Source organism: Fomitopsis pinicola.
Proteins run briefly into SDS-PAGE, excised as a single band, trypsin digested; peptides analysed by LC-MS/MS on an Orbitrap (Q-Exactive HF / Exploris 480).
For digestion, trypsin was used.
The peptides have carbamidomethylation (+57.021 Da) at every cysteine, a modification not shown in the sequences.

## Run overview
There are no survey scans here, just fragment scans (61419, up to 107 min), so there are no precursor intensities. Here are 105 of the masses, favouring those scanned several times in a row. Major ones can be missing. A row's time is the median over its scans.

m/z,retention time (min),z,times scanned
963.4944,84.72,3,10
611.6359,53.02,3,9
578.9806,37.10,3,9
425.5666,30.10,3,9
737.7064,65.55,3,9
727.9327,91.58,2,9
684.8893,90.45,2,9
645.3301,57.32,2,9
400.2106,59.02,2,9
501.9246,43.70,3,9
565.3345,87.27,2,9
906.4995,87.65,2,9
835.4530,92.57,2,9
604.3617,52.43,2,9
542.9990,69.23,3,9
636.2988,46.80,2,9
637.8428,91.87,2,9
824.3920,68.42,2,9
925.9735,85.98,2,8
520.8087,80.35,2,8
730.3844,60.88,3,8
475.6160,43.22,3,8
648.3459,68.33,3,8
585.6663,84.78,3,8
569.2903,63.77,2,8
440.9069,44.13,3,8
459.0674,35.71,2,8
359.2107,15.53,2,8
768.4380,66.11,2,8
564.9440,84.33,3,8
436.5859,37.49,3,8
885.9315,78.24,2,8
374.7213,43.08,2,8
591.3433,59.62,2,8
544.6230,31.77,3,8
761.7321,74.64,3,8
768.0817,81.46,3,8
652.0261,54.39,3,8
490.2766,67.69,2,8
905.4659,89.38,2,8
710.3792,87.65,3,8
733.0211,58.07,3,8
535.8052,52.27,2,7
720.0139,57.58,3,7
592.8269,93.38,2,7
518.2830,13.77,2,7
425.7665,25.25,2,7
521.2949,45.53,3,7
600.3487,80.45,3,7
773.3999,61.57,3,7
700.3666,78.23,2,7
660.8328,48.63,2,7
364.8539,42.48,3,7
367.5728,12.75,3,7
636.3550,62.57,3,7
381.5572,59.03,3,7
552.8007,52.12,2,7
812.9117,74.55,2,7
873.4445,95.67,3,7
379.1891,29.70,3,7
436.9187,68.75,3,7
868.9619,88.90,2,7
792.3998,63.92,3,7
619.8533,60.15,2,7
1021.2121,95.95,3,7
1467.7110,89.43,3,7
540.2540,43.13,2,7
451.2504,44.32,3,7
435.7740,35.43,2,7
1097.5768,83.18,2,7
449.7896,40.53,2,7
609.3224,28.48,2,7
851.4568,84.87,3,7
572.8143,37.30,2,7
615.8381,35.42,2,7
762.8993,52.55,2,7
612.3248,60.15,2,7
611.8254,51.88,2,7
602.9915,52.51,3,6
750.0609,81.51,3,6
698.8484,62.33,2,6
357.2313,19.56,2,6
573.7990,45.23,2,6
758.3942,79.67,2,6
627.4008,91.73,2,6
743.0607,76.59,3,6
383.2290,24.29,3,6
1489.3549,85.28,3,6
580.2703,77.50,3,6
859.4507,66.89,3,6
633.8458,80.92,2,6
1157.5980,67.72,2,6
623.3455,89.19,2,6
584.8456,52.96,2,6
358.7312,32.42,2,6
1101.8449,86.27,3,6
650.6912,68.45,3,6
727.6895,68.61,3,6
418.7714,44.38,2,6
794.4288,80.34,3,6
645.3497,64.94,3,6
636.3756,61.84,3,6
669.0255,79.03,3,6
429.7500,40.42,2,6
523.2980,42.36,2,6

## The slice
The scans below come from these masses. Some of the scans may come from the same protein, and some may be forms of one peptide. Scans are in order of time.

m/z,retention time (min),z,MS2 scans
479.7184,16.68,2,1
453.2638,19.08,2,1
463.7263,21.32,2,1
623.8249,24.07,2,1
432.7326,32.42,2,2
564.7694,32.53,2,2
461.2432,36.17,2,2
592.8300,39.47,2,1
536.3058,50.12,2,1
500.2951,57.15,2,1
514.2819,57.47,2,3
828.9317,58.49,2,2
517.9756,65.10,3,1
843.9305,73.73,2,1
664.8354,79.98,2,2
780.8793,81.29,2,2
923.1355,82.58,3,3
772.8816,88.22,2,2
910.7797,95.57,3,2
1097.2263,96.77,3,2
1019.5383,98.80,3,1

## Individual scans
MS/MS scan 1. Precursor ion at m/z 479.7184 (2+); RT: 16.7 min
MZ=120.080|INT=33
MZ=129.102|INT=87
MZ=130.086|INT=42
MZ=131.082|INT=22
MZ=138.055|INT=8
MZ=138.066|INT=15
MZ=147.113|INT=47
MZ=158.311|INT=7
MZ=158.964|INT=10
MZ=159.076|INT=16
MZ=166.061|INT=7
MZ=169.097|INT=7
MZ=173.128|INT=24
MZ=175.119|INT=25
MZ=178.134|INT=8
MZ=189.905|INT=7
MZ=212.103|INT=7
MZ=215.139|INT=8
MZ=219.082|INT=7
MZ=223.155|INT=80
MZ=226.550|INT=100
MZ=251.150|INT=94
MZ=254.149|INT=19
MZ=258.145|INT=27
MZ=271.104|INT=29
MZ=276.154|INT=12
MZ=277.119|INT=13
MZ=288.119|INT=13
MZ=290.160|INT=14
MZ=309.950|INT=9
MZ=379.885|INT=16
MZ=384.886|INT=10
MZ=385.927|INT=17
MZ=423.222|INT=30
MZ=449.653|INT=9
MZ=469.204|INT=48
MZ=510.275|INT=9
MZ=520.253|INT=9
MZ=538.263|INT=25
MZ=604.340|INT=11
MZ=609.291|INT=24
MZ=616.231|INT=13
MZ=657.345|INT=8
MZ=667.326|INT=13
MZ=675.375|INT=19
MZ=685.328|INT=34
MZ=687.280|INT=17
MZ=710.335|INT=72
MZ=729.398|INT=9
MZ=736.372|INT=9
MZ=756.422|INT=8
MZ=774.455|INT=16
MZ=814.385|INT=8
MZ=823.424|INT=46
Assigned peaks: 271.10 = y2, 469.20 = y4, 616.23 = y5, 687.28 = y6, 159.08 = b2, 254.15 = b3-H2O, 131.08 = a2
Candidate peptides:
* ASLAM(ox)PTHD - 90%

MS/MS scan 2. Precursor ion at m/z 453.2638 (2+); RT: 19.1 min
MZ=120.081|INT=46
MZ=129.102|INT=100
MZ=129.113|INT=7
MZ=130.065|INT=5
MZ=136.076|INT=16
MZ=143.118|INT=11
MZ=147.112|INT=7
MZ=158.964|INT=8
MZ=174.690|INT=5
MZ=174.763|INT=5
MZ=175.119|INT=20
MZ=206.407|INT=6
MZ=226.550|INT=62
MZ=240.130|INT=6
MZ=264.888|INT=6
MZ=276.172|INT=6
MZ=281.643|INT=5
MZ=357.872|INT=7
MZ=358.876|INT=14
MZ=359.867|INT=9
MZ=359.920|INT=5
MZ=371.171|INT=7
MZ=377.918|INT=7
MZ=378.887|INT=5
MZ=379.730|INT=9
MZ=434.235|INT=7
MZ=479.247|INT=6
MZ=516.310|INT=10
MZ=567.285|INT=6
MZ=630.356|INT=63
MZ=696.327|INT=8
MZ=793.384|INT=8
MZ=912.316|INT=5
Assigned peaks: 175.12 = y1, 276.17 = b2, 630.36 = b6, 120.08 = immonium F, 129.11 = immonium R
Candidate peptides:
* KFGIPSTR - 45%
* FKNELVR - 30%

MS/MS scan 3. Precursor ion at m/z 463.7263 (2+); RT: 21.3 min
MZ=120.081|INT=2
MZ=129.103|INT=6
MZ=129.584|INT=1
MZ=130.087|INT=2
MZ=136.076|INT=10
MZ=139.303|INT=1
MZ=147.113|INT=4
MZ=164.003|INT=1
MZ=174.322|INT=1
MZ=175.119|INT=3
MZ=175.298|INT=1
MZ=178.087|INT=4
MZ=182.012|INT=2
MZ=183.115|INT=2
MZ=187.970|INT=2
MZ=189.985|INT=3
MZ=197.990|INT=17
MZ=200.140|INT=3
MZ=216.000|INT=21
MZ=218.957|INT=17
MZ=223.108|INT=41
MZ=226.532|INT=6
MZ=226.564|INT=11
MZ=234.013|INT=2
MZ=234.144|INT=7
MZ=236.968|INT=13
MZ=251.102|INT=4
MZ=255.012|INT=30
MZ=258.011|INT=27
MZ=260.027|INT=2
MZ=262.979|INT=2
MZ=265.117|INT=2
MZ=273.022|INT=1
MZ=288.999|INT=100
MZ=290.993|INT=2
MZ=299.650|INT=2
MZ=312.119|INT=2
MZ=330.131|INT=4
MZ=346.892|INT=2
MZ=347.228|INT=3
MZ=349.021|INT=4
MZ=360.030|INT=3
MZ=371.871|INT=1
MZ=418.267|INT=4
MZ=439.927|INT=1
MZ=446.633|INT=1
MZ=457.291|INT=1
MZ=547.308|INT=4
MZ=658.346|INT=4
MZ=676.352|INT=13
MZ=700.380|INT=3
Assigned peaks: 147.11 = y1, 234.14 = y2, 347.23 = y3, 418.27 = y4, 547.31 = y5, 676.35 = y6, 251.10 = b2, 129.10 = y1-H2O, 130.09 = y1-NH3, 658.35 = y6-H2O, 223.11 = a2, 312.12 = internal EEA-H2O, 330.13 = internal EEA, 136.08 = immonium Y
Candidate peptides:
* SYEEALSK - 99%

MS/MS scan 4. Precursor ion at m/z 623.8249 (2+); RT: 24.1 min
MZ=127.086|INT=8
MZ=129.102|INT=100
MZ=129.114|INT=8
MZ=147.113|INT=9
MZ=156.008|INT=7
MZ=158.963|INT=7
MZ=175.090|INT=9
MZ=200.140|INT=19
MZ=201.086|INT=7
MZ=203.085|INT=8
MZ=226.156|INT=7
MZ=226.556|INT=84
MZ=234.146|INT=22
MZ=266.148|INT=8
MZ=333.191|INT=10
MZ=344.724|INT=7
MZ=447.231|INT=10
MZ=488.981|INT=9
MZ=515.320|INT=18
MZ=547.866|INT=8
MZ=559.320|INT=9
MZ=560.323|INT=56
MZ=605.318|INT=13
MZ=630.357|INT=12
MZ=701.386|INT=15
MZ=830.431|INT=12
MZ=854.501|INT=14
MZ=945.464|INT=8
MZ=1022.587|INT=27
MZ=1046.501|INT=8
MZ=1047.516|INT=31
Assigned peaks: 147.11 = y1, 333.19 = y2, 447.23 = y3, 1047.52 = y9, 200.14 = b2, 129.10 = y1-H2O
Candidate peptides:
* AKAEELSANWK - 90%

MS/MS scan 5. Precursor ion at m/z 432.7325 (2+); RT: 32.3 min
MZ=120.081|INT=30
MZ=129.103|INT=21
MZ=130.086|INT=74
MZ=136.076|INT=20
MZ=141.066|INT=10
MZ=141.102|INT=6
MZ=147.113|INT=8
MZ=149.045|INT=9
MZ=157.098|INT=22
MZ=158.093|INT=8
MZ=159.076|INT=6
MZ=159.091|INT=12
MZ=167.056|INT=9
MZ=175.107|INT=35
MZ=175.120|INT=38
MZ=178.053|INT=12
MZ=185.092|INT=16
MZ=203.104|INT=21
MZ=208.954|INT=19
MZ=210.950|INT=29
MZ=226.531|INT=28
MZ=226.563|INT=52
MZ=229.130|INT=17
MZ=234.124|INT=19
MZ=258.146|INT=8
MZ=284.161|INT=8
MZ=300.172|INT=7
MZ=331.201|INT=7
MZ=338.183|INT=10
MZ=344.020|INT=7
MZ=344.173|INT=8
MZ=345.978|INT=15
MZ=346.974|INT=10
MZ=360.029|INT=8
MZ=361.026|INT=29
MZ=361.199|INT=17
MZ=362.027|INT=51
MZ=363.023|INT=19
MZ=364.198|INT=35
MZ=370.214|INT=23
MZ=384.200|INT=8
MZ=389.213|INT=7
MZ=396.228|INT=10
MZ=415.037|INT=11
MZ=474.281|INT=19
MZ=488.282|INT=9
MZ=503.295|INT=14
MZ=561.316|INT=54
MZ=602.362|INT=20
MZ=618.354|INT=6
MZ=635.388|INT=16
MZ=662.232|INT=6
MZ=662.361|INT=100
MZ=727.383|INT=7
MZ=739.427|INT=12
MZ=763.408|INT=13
Assigned peaks: 175.12 = y1, 361.20 = y2, 474.28 = y3, 561.32 = y4, 662.36 = y5, 763.41 = y6, 203.10 = b2, 158.09 = y1-NH3, 344.17 = y2-NH3, 185.09 = b2-H2O, 175.11 = a2, 159.09 = immonium W
Candidate peptides:
* TTTSLWR - 99%

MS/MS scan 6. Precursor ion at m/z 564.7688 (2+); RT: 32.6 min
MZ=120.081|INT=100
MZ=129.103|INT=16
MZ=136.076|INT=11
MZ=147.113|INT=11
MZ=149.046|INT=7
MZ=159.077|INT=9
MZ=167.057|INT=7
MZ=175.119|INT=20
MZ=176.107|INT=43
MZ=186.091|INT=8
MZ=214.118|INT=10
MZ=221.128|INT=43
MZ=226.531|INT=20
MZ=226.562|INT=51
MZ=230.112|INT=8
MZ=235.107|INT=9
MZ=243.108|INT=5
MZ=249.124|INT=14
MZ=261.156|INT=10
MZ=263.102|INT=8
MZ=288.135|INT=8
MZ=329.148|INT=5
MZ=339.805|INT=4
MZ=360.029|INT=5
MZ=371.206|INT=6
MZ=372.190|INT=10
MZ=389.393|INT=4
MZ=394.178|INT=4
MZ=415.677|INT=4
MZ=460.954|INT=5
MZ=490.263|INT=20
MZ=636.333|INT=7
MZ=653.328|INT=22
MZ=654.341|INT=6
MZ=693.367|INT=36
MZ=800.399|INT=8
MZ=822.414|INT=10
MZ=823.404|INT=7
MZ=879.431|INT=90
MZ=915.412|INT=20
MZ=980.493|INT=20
Assigned peaks: 147.11 = y1, 261.16 = y2, 490.26 = y4, 653.33 = y5, 800.40 = y6, 915.41 = y7, 214.12 = b3, 329.15 = b4, 129.10 = y1-H2O, 371.21 = y3-H2O, 372.19 = y3-NH3, 120.08 = immonium F, 136.08 = immonium Y
Candidate peptides:
* GGVDFYTQNK - 99%

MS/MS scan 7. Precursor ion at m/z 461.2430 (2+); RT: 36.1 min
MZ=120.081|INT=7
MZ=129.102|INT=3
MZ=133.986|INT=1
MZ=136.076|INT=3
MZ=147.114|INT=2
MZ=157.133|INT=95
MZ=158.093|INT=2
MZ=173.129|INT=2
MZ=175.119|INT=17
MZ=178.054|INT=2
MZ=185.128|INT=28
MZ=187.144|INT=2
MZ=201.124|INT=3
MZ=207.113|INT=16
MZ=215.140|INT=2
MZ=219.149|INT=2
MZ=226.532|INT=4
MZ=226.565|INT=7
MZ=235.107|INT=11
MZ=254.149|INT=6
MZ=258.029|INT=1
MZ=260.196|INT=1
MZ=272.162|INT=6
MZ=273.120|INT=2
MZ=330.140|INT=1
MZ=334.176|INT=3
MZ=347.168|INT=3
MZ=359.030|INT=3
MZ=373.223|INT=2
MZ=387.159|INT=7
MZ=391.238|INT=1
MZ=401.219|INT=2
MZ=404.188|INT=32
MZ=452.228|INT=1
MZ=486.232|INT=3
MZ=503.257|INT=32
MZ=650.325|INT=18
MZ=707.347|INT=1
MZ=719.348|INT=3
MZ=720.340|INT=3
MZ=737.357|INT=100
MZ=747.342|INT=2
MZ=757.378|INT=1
Assigned peaks: 175.12 = y1, 347.17 = y3, 404.19 = y4, 503.26 = y5, 650.33 = y6, 737.36 = y7, 185.13 = b2, 272.16 = b3, 158.09 = y1-NH3, 273.12 = y2-NH3, 330.14 = y3-NH3, 387.16 = y4-NH3, 486.23 = y5-NH3, 719.35 = y7-H2O, 254.15 = b3-H2O, 401.22 = b4-H2O, 157.13 = a2, 173.13 = internal IS-CO, 201.12 = internal IS, 207.11 = internal SF-CO, 235.11 = internal SF, 334.18 = internal SFV, 120.08 = immonium F
Candidate peptides:
* AISFVGGDR - 99%

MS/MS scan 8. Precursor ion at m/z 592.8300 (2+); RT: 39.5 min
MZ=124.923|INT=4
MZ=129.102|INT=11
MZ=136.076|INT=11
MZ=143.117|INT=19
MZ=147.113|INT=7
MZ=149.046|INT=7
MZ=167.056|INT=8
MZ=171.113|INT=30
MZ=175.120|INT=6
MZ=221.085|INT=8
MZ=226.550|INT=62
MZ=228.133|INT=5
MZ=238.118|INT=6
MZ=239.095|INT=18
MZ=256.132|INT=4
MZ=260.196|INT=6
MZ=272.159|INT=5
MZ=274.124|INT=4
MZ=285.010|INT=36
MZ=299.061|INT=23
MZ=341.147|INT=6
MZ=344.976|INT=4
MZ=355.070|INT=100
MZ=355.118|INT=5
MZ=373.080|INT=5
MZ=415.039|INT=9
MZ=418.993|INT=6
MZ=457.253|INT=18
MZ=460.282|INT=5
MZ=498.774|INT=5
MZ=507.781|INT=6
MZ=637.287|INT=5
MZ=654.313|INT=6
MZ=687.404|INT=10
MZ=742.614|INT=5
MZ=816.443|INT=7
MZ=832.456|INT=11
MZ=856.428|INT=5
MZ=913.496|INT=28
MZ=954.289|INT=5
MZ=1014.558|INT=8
Assigned peaks: 147.11 = y1, 260.20 = y2, 460.28 = y4, 687.40 = y6, 816.44 = y7, 913.50 = y8, 457.25 = y8++, 1014.56 = y9, 507.78 = y9++, 171.11 = b2, 272.16 = b3, 129.10 = y1-H2O, 498.77 = y9-H2O++, 143.12 = a2, 341.15 = internal PEN
Candidate peptides:
* VATPENIEAIK - 99%

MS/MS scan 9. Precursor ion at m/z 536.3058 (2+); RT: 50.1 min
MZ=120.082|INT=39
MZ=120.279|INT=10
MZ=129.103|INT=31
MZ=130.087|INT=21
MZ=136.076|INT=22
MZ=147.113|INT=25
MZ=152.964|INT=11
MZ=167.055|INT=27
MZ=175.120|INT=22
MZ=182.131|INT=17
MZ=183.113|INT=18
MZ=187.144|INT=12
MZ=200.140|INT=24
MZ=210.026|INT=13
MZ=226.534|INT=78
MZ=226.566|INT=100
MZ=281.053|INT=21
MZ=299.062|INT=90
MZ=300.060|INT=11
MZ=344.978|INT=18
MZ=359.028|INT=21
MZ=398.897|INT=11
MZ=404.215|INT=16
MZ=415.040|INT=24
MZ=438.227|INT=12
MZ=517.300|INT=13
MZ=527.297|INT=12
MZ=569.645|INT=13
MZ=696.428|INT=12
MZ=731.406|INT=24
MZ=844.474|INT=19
Assigned peaks: 147.11 = y1, 404.22 = y3, 517.30 = y4, 731.41 = y6, 844.47 = y7, 129.10 = y1-H2O, 130.09 = y1-NH3, 438.23 = b4-H2O, 200.14 = a2, 527.30 = parent-H2O++
Candidate peptides:
* QVLDVLQEK - 90%

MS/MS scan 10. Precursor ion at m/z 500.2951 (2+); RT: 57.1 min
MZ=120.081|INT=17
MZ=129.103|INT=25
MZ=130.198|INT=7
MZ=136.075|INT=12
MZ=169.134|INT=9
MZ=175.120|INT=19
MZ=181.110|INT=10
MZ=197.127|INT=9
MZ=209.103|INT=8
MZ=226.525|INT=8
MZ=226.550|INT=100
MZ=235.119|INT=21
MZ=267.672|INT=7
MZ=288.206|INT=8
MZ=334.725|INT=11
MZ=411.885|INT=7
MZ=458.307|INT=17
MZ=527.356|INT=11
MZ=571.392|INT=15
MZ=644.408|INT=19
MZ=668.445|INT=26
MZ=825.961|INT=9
Assigned peaks: no assignments
Candidate peptides: unassigned

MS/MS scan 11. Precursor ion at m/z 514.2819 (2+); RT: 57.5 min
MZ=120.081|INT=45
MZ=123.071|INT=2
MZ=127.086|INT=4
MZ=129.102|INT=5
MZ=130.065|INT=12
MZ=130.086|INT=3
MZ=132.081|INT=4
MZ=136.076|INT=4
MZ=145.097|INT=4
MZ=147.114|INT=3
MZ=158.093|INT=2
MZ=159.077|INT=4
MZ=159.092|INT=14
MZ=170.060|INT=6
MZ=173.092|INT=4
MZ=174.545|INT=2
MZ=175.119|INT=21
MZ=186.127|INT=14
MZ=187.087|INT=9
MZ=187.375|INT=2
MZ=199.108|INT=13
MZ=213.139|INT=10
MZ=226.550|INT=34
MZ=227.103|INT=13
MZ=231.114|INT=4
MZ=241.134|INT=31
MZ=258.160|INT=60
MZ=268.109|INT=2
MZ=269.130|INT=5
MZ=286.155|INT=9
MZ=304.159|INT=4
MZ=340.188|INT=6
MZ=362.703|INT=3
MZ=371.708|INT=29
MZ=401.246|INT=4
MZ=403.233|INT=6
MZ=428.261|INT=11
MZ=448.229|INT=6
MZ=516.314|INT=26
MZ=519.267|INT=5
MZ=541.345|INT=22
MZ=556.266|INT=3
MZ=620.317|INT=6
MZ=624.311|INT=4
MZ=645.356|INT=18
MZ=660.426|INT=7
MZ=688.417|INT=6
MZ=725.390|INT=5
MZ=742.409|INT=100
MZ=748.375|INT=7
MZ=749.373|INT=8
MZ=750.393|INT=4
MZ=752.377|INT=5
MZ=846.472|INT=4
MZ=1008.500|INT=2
Assigned peaks: 175.12 = y1, 304.16 = y2, 403.23 = y3, 516.31 = y4, 645.36 = y5, 742.41 = y6, 371.71 = y6++, 286.16 = b2, 158.09 = y1-NH3, 362.70 = y6-H2O++, 258.16 = a2, 199.11 = internal PE-CO, 227.10 = internal PE, 340.19 = internal PEL, 159.09 = immonium W
Candidate peptides:
* WVPELVER - 99%
Further peaks fit a co-eluting peptide: RGTLLFTGATASWR, 3+, precursor 512.95. Ions: 428.26 = b4, 448.23 = y3, 519.27 = y4, 541.35 = b5, 620.32 = y5, 688.42 = b6, 748.38 = y7

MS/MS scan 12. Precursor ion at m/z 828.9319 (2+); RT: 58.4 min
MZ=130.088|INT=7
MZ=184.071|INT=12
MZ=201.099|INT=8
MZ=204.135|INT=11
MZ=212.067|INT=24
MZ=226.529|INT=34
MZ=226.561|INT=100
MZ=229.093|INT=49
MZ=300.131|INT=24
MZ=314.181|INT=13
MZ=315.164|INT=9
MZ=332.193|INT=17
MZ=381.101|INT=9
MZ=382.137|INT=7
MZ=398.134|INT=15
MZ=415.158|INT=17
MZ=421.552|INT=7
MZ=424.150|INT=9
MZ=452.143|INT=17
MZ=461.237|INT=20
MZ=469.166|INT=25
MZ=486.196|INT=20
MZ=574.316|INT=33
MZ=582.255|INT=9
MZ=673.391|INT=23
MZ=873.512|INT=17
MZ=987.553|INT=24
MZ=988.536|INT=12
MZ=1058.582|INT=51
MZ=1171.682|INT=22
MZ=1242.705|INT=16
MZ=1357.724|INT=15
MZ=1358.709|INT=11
Assigned peaks: 204.14 = y2, 332.19 = y3, 461.24 = y4, 574.32 = y5, 673.39 = y6, 873.51 = y8, 987.55 = y9, 1058.58 = y10, 1171.68 = y11, 1242.71 = y12, 1357.72 = y13, 229.09 = b2, 300.13 = b3, 415.16 = b4, 486.20 = b5, 130.09 = y1-NH3, 314.18 = y3-H2O, 315.16 = y3-NH3, 212.07 = b2-NH3, 398.13 = b4-NH3, 469.17 = b5-NH3, 582.26 = b6-NH3, 201.10 = a2
Candidate peptides:
* NNADAIANSIVLEQGK - 99%

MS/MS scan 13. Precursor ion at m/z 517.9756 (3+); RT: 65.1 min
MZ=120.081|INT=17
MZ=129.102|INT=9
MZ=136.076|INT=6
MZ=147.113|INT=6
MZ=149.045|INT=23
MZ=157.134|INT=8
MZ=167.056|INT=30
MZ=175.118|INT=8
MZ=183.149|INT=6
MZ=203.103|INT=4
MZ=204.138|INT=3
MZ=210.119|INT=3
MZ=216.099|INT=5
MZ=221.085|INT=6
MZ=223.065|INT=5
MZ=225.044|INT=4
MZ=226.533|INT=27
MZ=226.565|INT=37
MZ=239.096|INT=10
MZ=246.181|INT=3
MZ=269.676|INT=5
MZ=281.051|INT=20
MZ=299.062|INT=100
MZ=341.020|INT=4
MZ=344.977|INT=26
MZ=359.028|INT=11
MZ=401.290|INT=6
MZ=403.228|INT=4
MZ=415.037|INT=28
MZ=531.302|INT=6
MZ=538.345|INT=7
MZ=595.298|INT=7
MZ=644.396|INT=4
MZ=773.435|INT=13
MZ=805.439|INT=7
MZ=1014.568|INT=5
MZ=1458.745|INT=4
Assigned peaks: 175.12 = y1, 401.29 = y3, 538.35 = y4, 269.68 = y4++, 531.30 = b4, 644.40 = b5, 773.44 = b6, 1014.57 = b8, 120.08 = immonium F
Candidate peptides:
* QRFVLELQHLLR - 90%

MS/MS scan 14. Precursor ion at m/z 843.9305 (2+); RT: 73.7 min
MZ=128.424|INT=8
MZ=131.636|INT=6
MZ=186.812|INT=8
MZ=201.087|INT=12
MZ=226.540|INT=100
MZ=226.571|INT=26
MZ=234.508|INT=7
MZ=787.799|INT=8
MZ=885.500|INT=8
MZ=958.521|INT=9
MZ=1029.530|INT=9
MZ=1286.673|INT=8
Assigned peaks: 958.52 = y8, 1286.67 = y11, 201.09 = b2
Candidate peptides:
* AESIQEAIEIVNENK - 60%

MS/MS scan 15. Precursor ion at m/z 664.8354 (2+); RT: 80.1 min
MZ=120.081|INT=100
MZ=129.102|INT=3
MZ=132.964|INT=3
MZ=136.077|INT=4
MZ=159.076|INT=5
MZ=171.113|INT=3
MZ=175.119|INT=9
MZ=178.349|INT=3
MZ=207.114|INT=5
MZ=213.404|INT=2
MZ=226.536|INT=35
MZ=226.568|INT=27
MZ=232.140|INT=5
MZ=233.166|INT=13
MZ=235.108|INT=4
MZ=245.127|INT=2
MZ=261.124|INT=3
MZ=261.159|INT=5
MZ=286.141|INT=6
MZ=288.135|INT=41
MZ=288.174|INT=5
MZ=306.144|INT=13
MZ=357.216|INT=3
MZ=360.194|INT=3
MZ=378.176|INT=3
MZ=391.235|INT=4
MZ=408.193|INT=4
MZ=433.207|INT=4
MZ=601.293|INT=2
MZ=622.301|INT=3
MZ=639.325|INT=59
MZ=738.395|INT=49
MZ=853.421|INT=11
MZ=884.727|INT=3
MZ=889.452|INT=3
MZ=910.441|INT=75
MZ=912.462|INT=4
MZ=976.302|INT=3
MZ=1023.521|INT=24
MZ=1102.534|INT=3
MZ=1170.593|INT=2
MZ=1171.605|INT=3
Assigned peaks: 175.12 = y1, 232.14 = y2, 639.33 = y5, 738.40 = y6, 853.42 = y7, 910.44 = y8, 1023.52 = y9, 1170.59 = y10, 159.08 = b2, 306.14 = b3, 378.18 = y3-NH3, 622.30 = y5-NH3, 288.14 = b3-H2O, 171.11 = internal LG, 207.11 = internal SF-CO, 233.17 = internal FL-CO, 235.11 = internal SF, 245.13 = internal PF, 261.16 = internal FL, 286.14 = internal LGD, 408.19 = internal PFY, 433.21 = internal FLGD, 120.08 = immonium F, 136.08 = immonium Y
Candidate peptides:
* ASFLGDVPFYGR - 99%

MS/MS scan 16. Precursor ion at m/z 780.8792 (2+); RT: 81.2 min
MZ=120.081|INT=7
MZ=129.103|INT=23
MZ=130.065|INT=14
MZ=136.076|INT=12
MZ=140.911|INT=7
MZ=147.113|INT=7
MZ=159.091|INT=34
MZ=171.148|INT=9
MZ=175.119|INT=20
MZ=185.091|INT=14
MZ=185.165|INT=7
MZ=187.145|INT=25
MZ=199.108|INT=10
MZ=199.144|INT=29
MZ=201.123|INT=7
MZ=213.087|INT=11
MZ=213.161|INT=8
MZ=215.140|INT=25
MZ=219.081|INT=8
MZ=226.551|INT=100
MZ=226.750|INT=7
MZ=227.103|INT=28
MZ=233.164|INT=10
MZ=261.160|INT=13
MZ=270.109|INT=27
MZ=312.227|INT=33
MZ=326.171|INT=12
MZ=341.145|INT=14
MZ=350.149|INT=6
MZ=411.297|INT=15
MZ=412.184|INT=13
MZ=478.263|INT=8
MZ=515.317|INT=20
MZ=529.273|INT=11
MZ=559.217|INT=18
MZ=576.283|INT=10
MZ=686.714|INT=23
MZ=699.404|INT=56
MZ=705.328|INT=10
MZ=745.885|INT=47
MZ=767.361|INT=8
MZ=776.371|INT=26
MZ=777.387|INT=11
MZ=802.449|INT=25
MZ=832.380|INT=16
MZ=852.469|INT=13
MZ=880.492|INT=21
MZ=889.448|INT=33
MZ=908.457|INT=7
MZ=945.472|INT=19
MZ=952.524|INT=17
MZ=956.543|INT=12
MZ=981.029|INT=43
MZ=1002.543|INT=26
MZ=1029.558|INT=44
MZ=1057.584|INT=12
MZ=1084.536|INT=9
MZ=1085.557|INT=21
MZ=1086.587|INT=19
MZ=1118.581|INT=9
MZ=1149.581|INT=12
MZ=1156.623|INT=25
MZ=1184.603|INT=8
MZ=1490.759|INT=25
Assigned peaks: 175.12 = y1, 576.28 = y4, 705.33 = y5, 776.37 = y6, 889.45 = y7, 1002.54 = y8, 1149.58 = y9, 213.09 = b2, 270.11 = b3, 341.15 = b4, 412.18 = b5, 559.22 = b6, 185.09 = a2
Candidate peptides:
* DPGAAM(ox)IIAELCQR - 99%
Further peaks fit a co-eluting peptide: VVIVIPEVPGFAGQVKDETSVR, 3+, precursor 780.44. Ions: 199.14 = b2, 312.23 = b3, 411.30 = b4, 1118.58 = y10, 1490.76 = y14

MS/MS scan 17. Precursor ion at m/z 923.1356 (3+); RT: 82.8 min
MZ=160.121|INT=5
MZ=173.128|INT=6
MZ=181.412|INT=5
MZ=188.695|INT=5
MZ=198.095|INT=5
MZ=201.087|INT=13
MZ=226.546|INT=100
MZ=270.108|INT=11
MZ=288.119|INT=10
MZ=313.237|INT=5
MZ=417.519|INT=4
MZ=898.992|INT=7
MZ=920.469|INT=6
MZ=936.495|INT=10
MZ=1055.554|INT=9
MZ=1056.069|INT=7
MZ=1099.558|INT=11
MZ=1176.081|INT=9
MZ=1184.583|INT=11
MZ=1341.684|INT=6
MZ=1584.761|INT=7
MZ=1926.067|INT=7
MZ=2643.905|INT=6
Assigned peaks: 936.50 = y9, 1099.56 = y10, 1341.68 = y12, 1584.76 = y14, 1055.55 = y19++, 201.09 = b2, 288.12 = b3, 270.11 = b3-H2O
Candidate peptides:
* AESIQEAIEIVNENKYGNGTAIFTR - 90%

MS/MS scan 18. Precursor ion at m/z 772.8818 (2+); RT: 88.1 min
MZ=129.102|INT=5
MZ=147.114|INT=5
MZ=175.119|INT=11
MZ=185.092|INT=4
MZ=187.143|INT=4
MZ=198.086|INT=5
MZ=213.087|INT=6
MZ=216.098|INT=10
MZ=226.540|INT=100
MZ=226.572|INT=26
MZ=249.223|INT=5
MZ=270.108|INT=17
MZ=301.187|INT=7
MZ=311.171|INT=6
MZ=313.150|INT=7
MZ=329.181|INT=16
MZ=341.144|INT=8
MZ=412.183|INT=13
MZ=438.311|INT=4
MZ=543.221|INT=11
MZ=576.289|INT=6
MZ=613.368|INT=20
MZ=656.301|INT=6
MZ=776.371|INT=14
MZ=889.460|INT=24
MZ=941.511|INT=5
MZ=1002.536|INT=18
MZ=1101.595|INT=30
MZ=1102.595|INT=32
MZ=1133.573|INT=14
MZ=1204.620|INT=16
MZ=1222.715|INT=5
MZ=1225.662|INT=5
Relative to scan 16, this peptide measures about 15.99 Da lighter. The peaks in common include scan 16's b3, b4, b5, y1, y4, y6, y7 and y8. Shifted by that mass: scan 16's b6 to 543.22, y9 to 1133.57.
Assigned peaks: 175.12 = y1, 576.29 = y4, 776.37 = y6, 889.46 = y7, 1002.54 = y8, 1133.57 = y9, 1204.62 = y10, 213.09 = b2, 270.11 = b3, 341.14 = b4, 412.18 = b5, 543.22 = b6, 656.30 = b7, 185.09 = a2, 313.15 = a4
Candidate peptides:
* DPGAAMIIAELCQR - 99%

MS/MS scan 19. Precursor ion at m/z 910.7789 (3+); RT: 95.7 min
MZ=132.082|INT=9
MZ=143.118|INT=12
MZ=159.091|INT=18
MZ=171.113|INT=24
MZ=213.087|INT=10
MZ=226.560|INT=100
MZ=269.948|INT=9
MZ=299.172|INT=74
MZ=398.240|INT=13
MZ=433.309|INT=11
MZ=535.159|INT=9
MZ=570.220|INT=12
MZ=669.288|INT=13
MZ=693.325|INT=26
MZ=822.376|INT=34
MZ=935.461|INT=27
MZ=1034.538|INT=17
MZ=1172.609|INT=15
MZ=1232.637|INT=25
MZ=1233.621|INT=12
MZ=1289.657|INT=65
Assigned peaks: 822.38 = y7, 935.46 = y8, 1034.54 = y9, 1232.64 = y11, 1289.66 = y12, 171.11 = b2, 299.17 = b3, 398.24 = b4, 143.12 = a2, 213.09 = internal PD, 159.09 = immonium W
Candidate peptides:
* GIQVPDYPDGNWVGPTVIEATTNMR - 90%

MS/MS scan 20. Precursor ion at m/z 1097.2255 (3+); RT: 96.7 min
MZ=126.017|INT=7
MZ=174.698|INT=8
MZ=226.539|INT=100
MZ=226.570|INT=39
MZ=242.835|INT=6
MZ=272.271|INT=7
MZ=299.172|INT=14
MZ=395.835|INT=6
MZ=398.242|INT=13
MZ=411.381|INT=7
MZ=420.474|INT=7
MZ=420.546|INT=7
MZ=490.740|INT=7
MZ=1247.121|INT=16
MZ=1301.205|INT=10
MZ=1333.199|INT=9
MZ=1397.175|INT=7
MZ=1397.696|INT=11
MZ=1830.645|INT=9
Assigned peaks: 1397.18 = y26++, 299.17 = b3, 398.24 = b4
Candidate peptides:
* GLQVVETAANIPTALLGDTIEVSRDM(ox)DTSTR - 60%

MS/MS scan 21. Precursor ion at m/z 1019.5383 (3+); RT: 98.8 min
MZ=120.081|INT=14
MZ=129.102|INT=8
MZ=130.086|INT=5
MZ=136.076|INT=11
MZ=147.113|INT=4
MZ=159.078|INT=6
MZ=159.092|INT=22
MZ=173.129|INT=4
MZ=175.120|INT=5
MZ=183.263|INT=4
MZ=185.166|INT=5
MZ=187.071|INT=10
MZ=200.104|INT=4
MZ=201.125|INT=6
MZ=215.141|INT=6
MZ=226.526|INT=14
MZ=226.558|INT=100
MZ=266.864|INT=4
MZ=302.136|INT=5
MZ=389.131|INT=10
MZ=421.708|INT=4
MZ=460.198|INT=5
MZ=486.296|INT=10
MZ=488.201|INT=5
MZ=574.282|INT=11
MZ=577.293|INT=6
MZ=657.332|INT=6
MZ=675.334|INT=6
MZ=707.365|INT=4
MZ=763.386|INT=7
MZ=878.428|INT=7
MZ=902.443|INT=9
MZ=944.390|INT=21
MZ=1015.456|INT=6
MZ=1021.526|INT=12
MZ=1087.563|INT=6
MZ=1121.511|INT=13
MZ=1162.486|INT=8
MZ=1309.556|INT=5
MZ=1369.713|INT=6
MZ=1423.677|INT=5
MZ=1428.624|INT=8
Assigned peaks: 147.11 = y1, 574.28 = y6, 675.33 = y7, 902.44 = y10, 657.33 = b8, 129.10 = y1-H2O, 130.09 = y1-NH3, 460.20 = y5-NH3, 1021.53 = y22-NH3++
Candidate peptides:
* TALGGEGAVLETTESAAGILTVIGGLTPADSGK - 60%

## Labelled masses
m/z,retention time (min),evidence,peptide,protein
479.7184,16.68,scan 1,ASLAM(ox)PTHD,methylmalonate-semialdehyde dehydrogenase (CoA acylating) (S8EI46)
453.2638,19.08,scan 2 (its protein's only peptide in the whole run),KFGIPSTR (only a guess),"Uncharacterized protein (S8FWE7), if the peptide is right (rests on one peptide)"
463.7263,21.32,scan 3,SYEEALSK,Uncharacterized protein (S8EH28)
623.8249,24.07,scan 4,AKAEELSANWK,methylmalonate-semialdehyde dehydrogenase (CoA acylating) (S8EI46)
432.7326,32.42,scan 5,TTTSLWR,methylmalonate-semialdehyde dehydrogenase (CoA acylating) (S8EI46)
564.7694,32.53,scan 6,GGVDFYTQNK,methylmalonate-semialdehyde dehydrogenase (CoA acylating) (S8EI46)
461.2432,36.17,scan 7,AISFVGGDR,methylmalonate-semialdehyde dehydrogenase (CoA acylating) (S8EI46)
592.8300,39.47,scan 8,VATPENIEAIK,Uncharacterized protein (S8EH28)
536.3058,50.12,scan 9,QVLDVLQEK,Translation initiation factor eIF2B subunit gamma (S8E927)
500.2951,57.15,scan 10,unlabelled,-
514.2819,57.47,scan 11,WVPELVER,methylmalonate-semialdehyde dehydrogenase (CoA acylating) (S8EI46)
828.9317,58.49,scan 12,NNADAIANSIVLEQGK,methylmalonate-semialdehyde dehydrogenase (CoA acylating) (S8EI46)
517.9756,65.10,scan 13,QRFVLELQHLLR,methylmalonate-semialdehyde dehydrogenase (CoA acylating) (S8EI46)
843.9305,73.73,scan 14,AESIQEAIEIVNENK (uncertain),"methylmalonate-semialdehyde dehydrogenase (CoA acylating) (S8EI46), if the peptide is right"
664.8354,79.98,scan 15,ASFLGDVPFYGR,methylmalonate-semialdehyde dehydrogenase (CoA acylating) (S8EI46)
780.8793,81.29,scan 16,DPGAAM(ox)IIAELCQR,methylmalonate-semialdehyde dehydrogenase (CoA acylating) (S8EI46)
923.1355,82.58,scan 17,AESIQEAIEIVNENKYGNGTAIFTR,methylmalonate-semialdehyde dehydrogenase (CoA acylating) (S8EI46)
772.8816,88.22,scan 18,DPGAAMIIAELCQR,methylmalonate-semialdehyde dehydrogenase (CoA acylating) (S8EI46)
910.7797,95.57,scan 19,GIQVPDYPDGNWVGPTVIEATTNMR,methylmalonate-semialdehyde dehydrogenase (CoA acylating) (S8EI46)
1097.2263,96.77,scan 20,GLQVVETAANIPTALLGDTIEVSRDM(ox)DTSTR (uncertain),"methylmalonate-semialdehyde dehydrogenase (CoA acylating) (S8EI46), if the peptide is right"
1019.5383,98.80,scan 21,TALGGEGAVLETTESAAGILTVIGGLTPADSGK (uncertain),"NAD-binding protein (S8FC83), if the peptide is right"

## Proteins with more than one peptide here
- Scans 1, 4, 5, 6, 7, 11, 12, 13, 15, 16, 17, 18 and 19: 12 peptides of methylmalonate-semialdehyde dehydrogenase (CoA acylating) (FOMPIDRAFT_1141209, S8EI46, Fomitopsis schrenkii). These scans cover residues 38-48, 119-146, 230-243, 272-280, 348-355, 403-427, 443-467, 504-532 and 541-549 of its 549 residues. Scans 14 and 20 may belong here too.
- Scans 3 and 8: 2 peptides of Uncharacterized protein (FOMPIDRAFT_1035210, S8EH28, Fomitopsis schrenkii). These scans cover residues 86-93 and 139-149 of its 281 residues.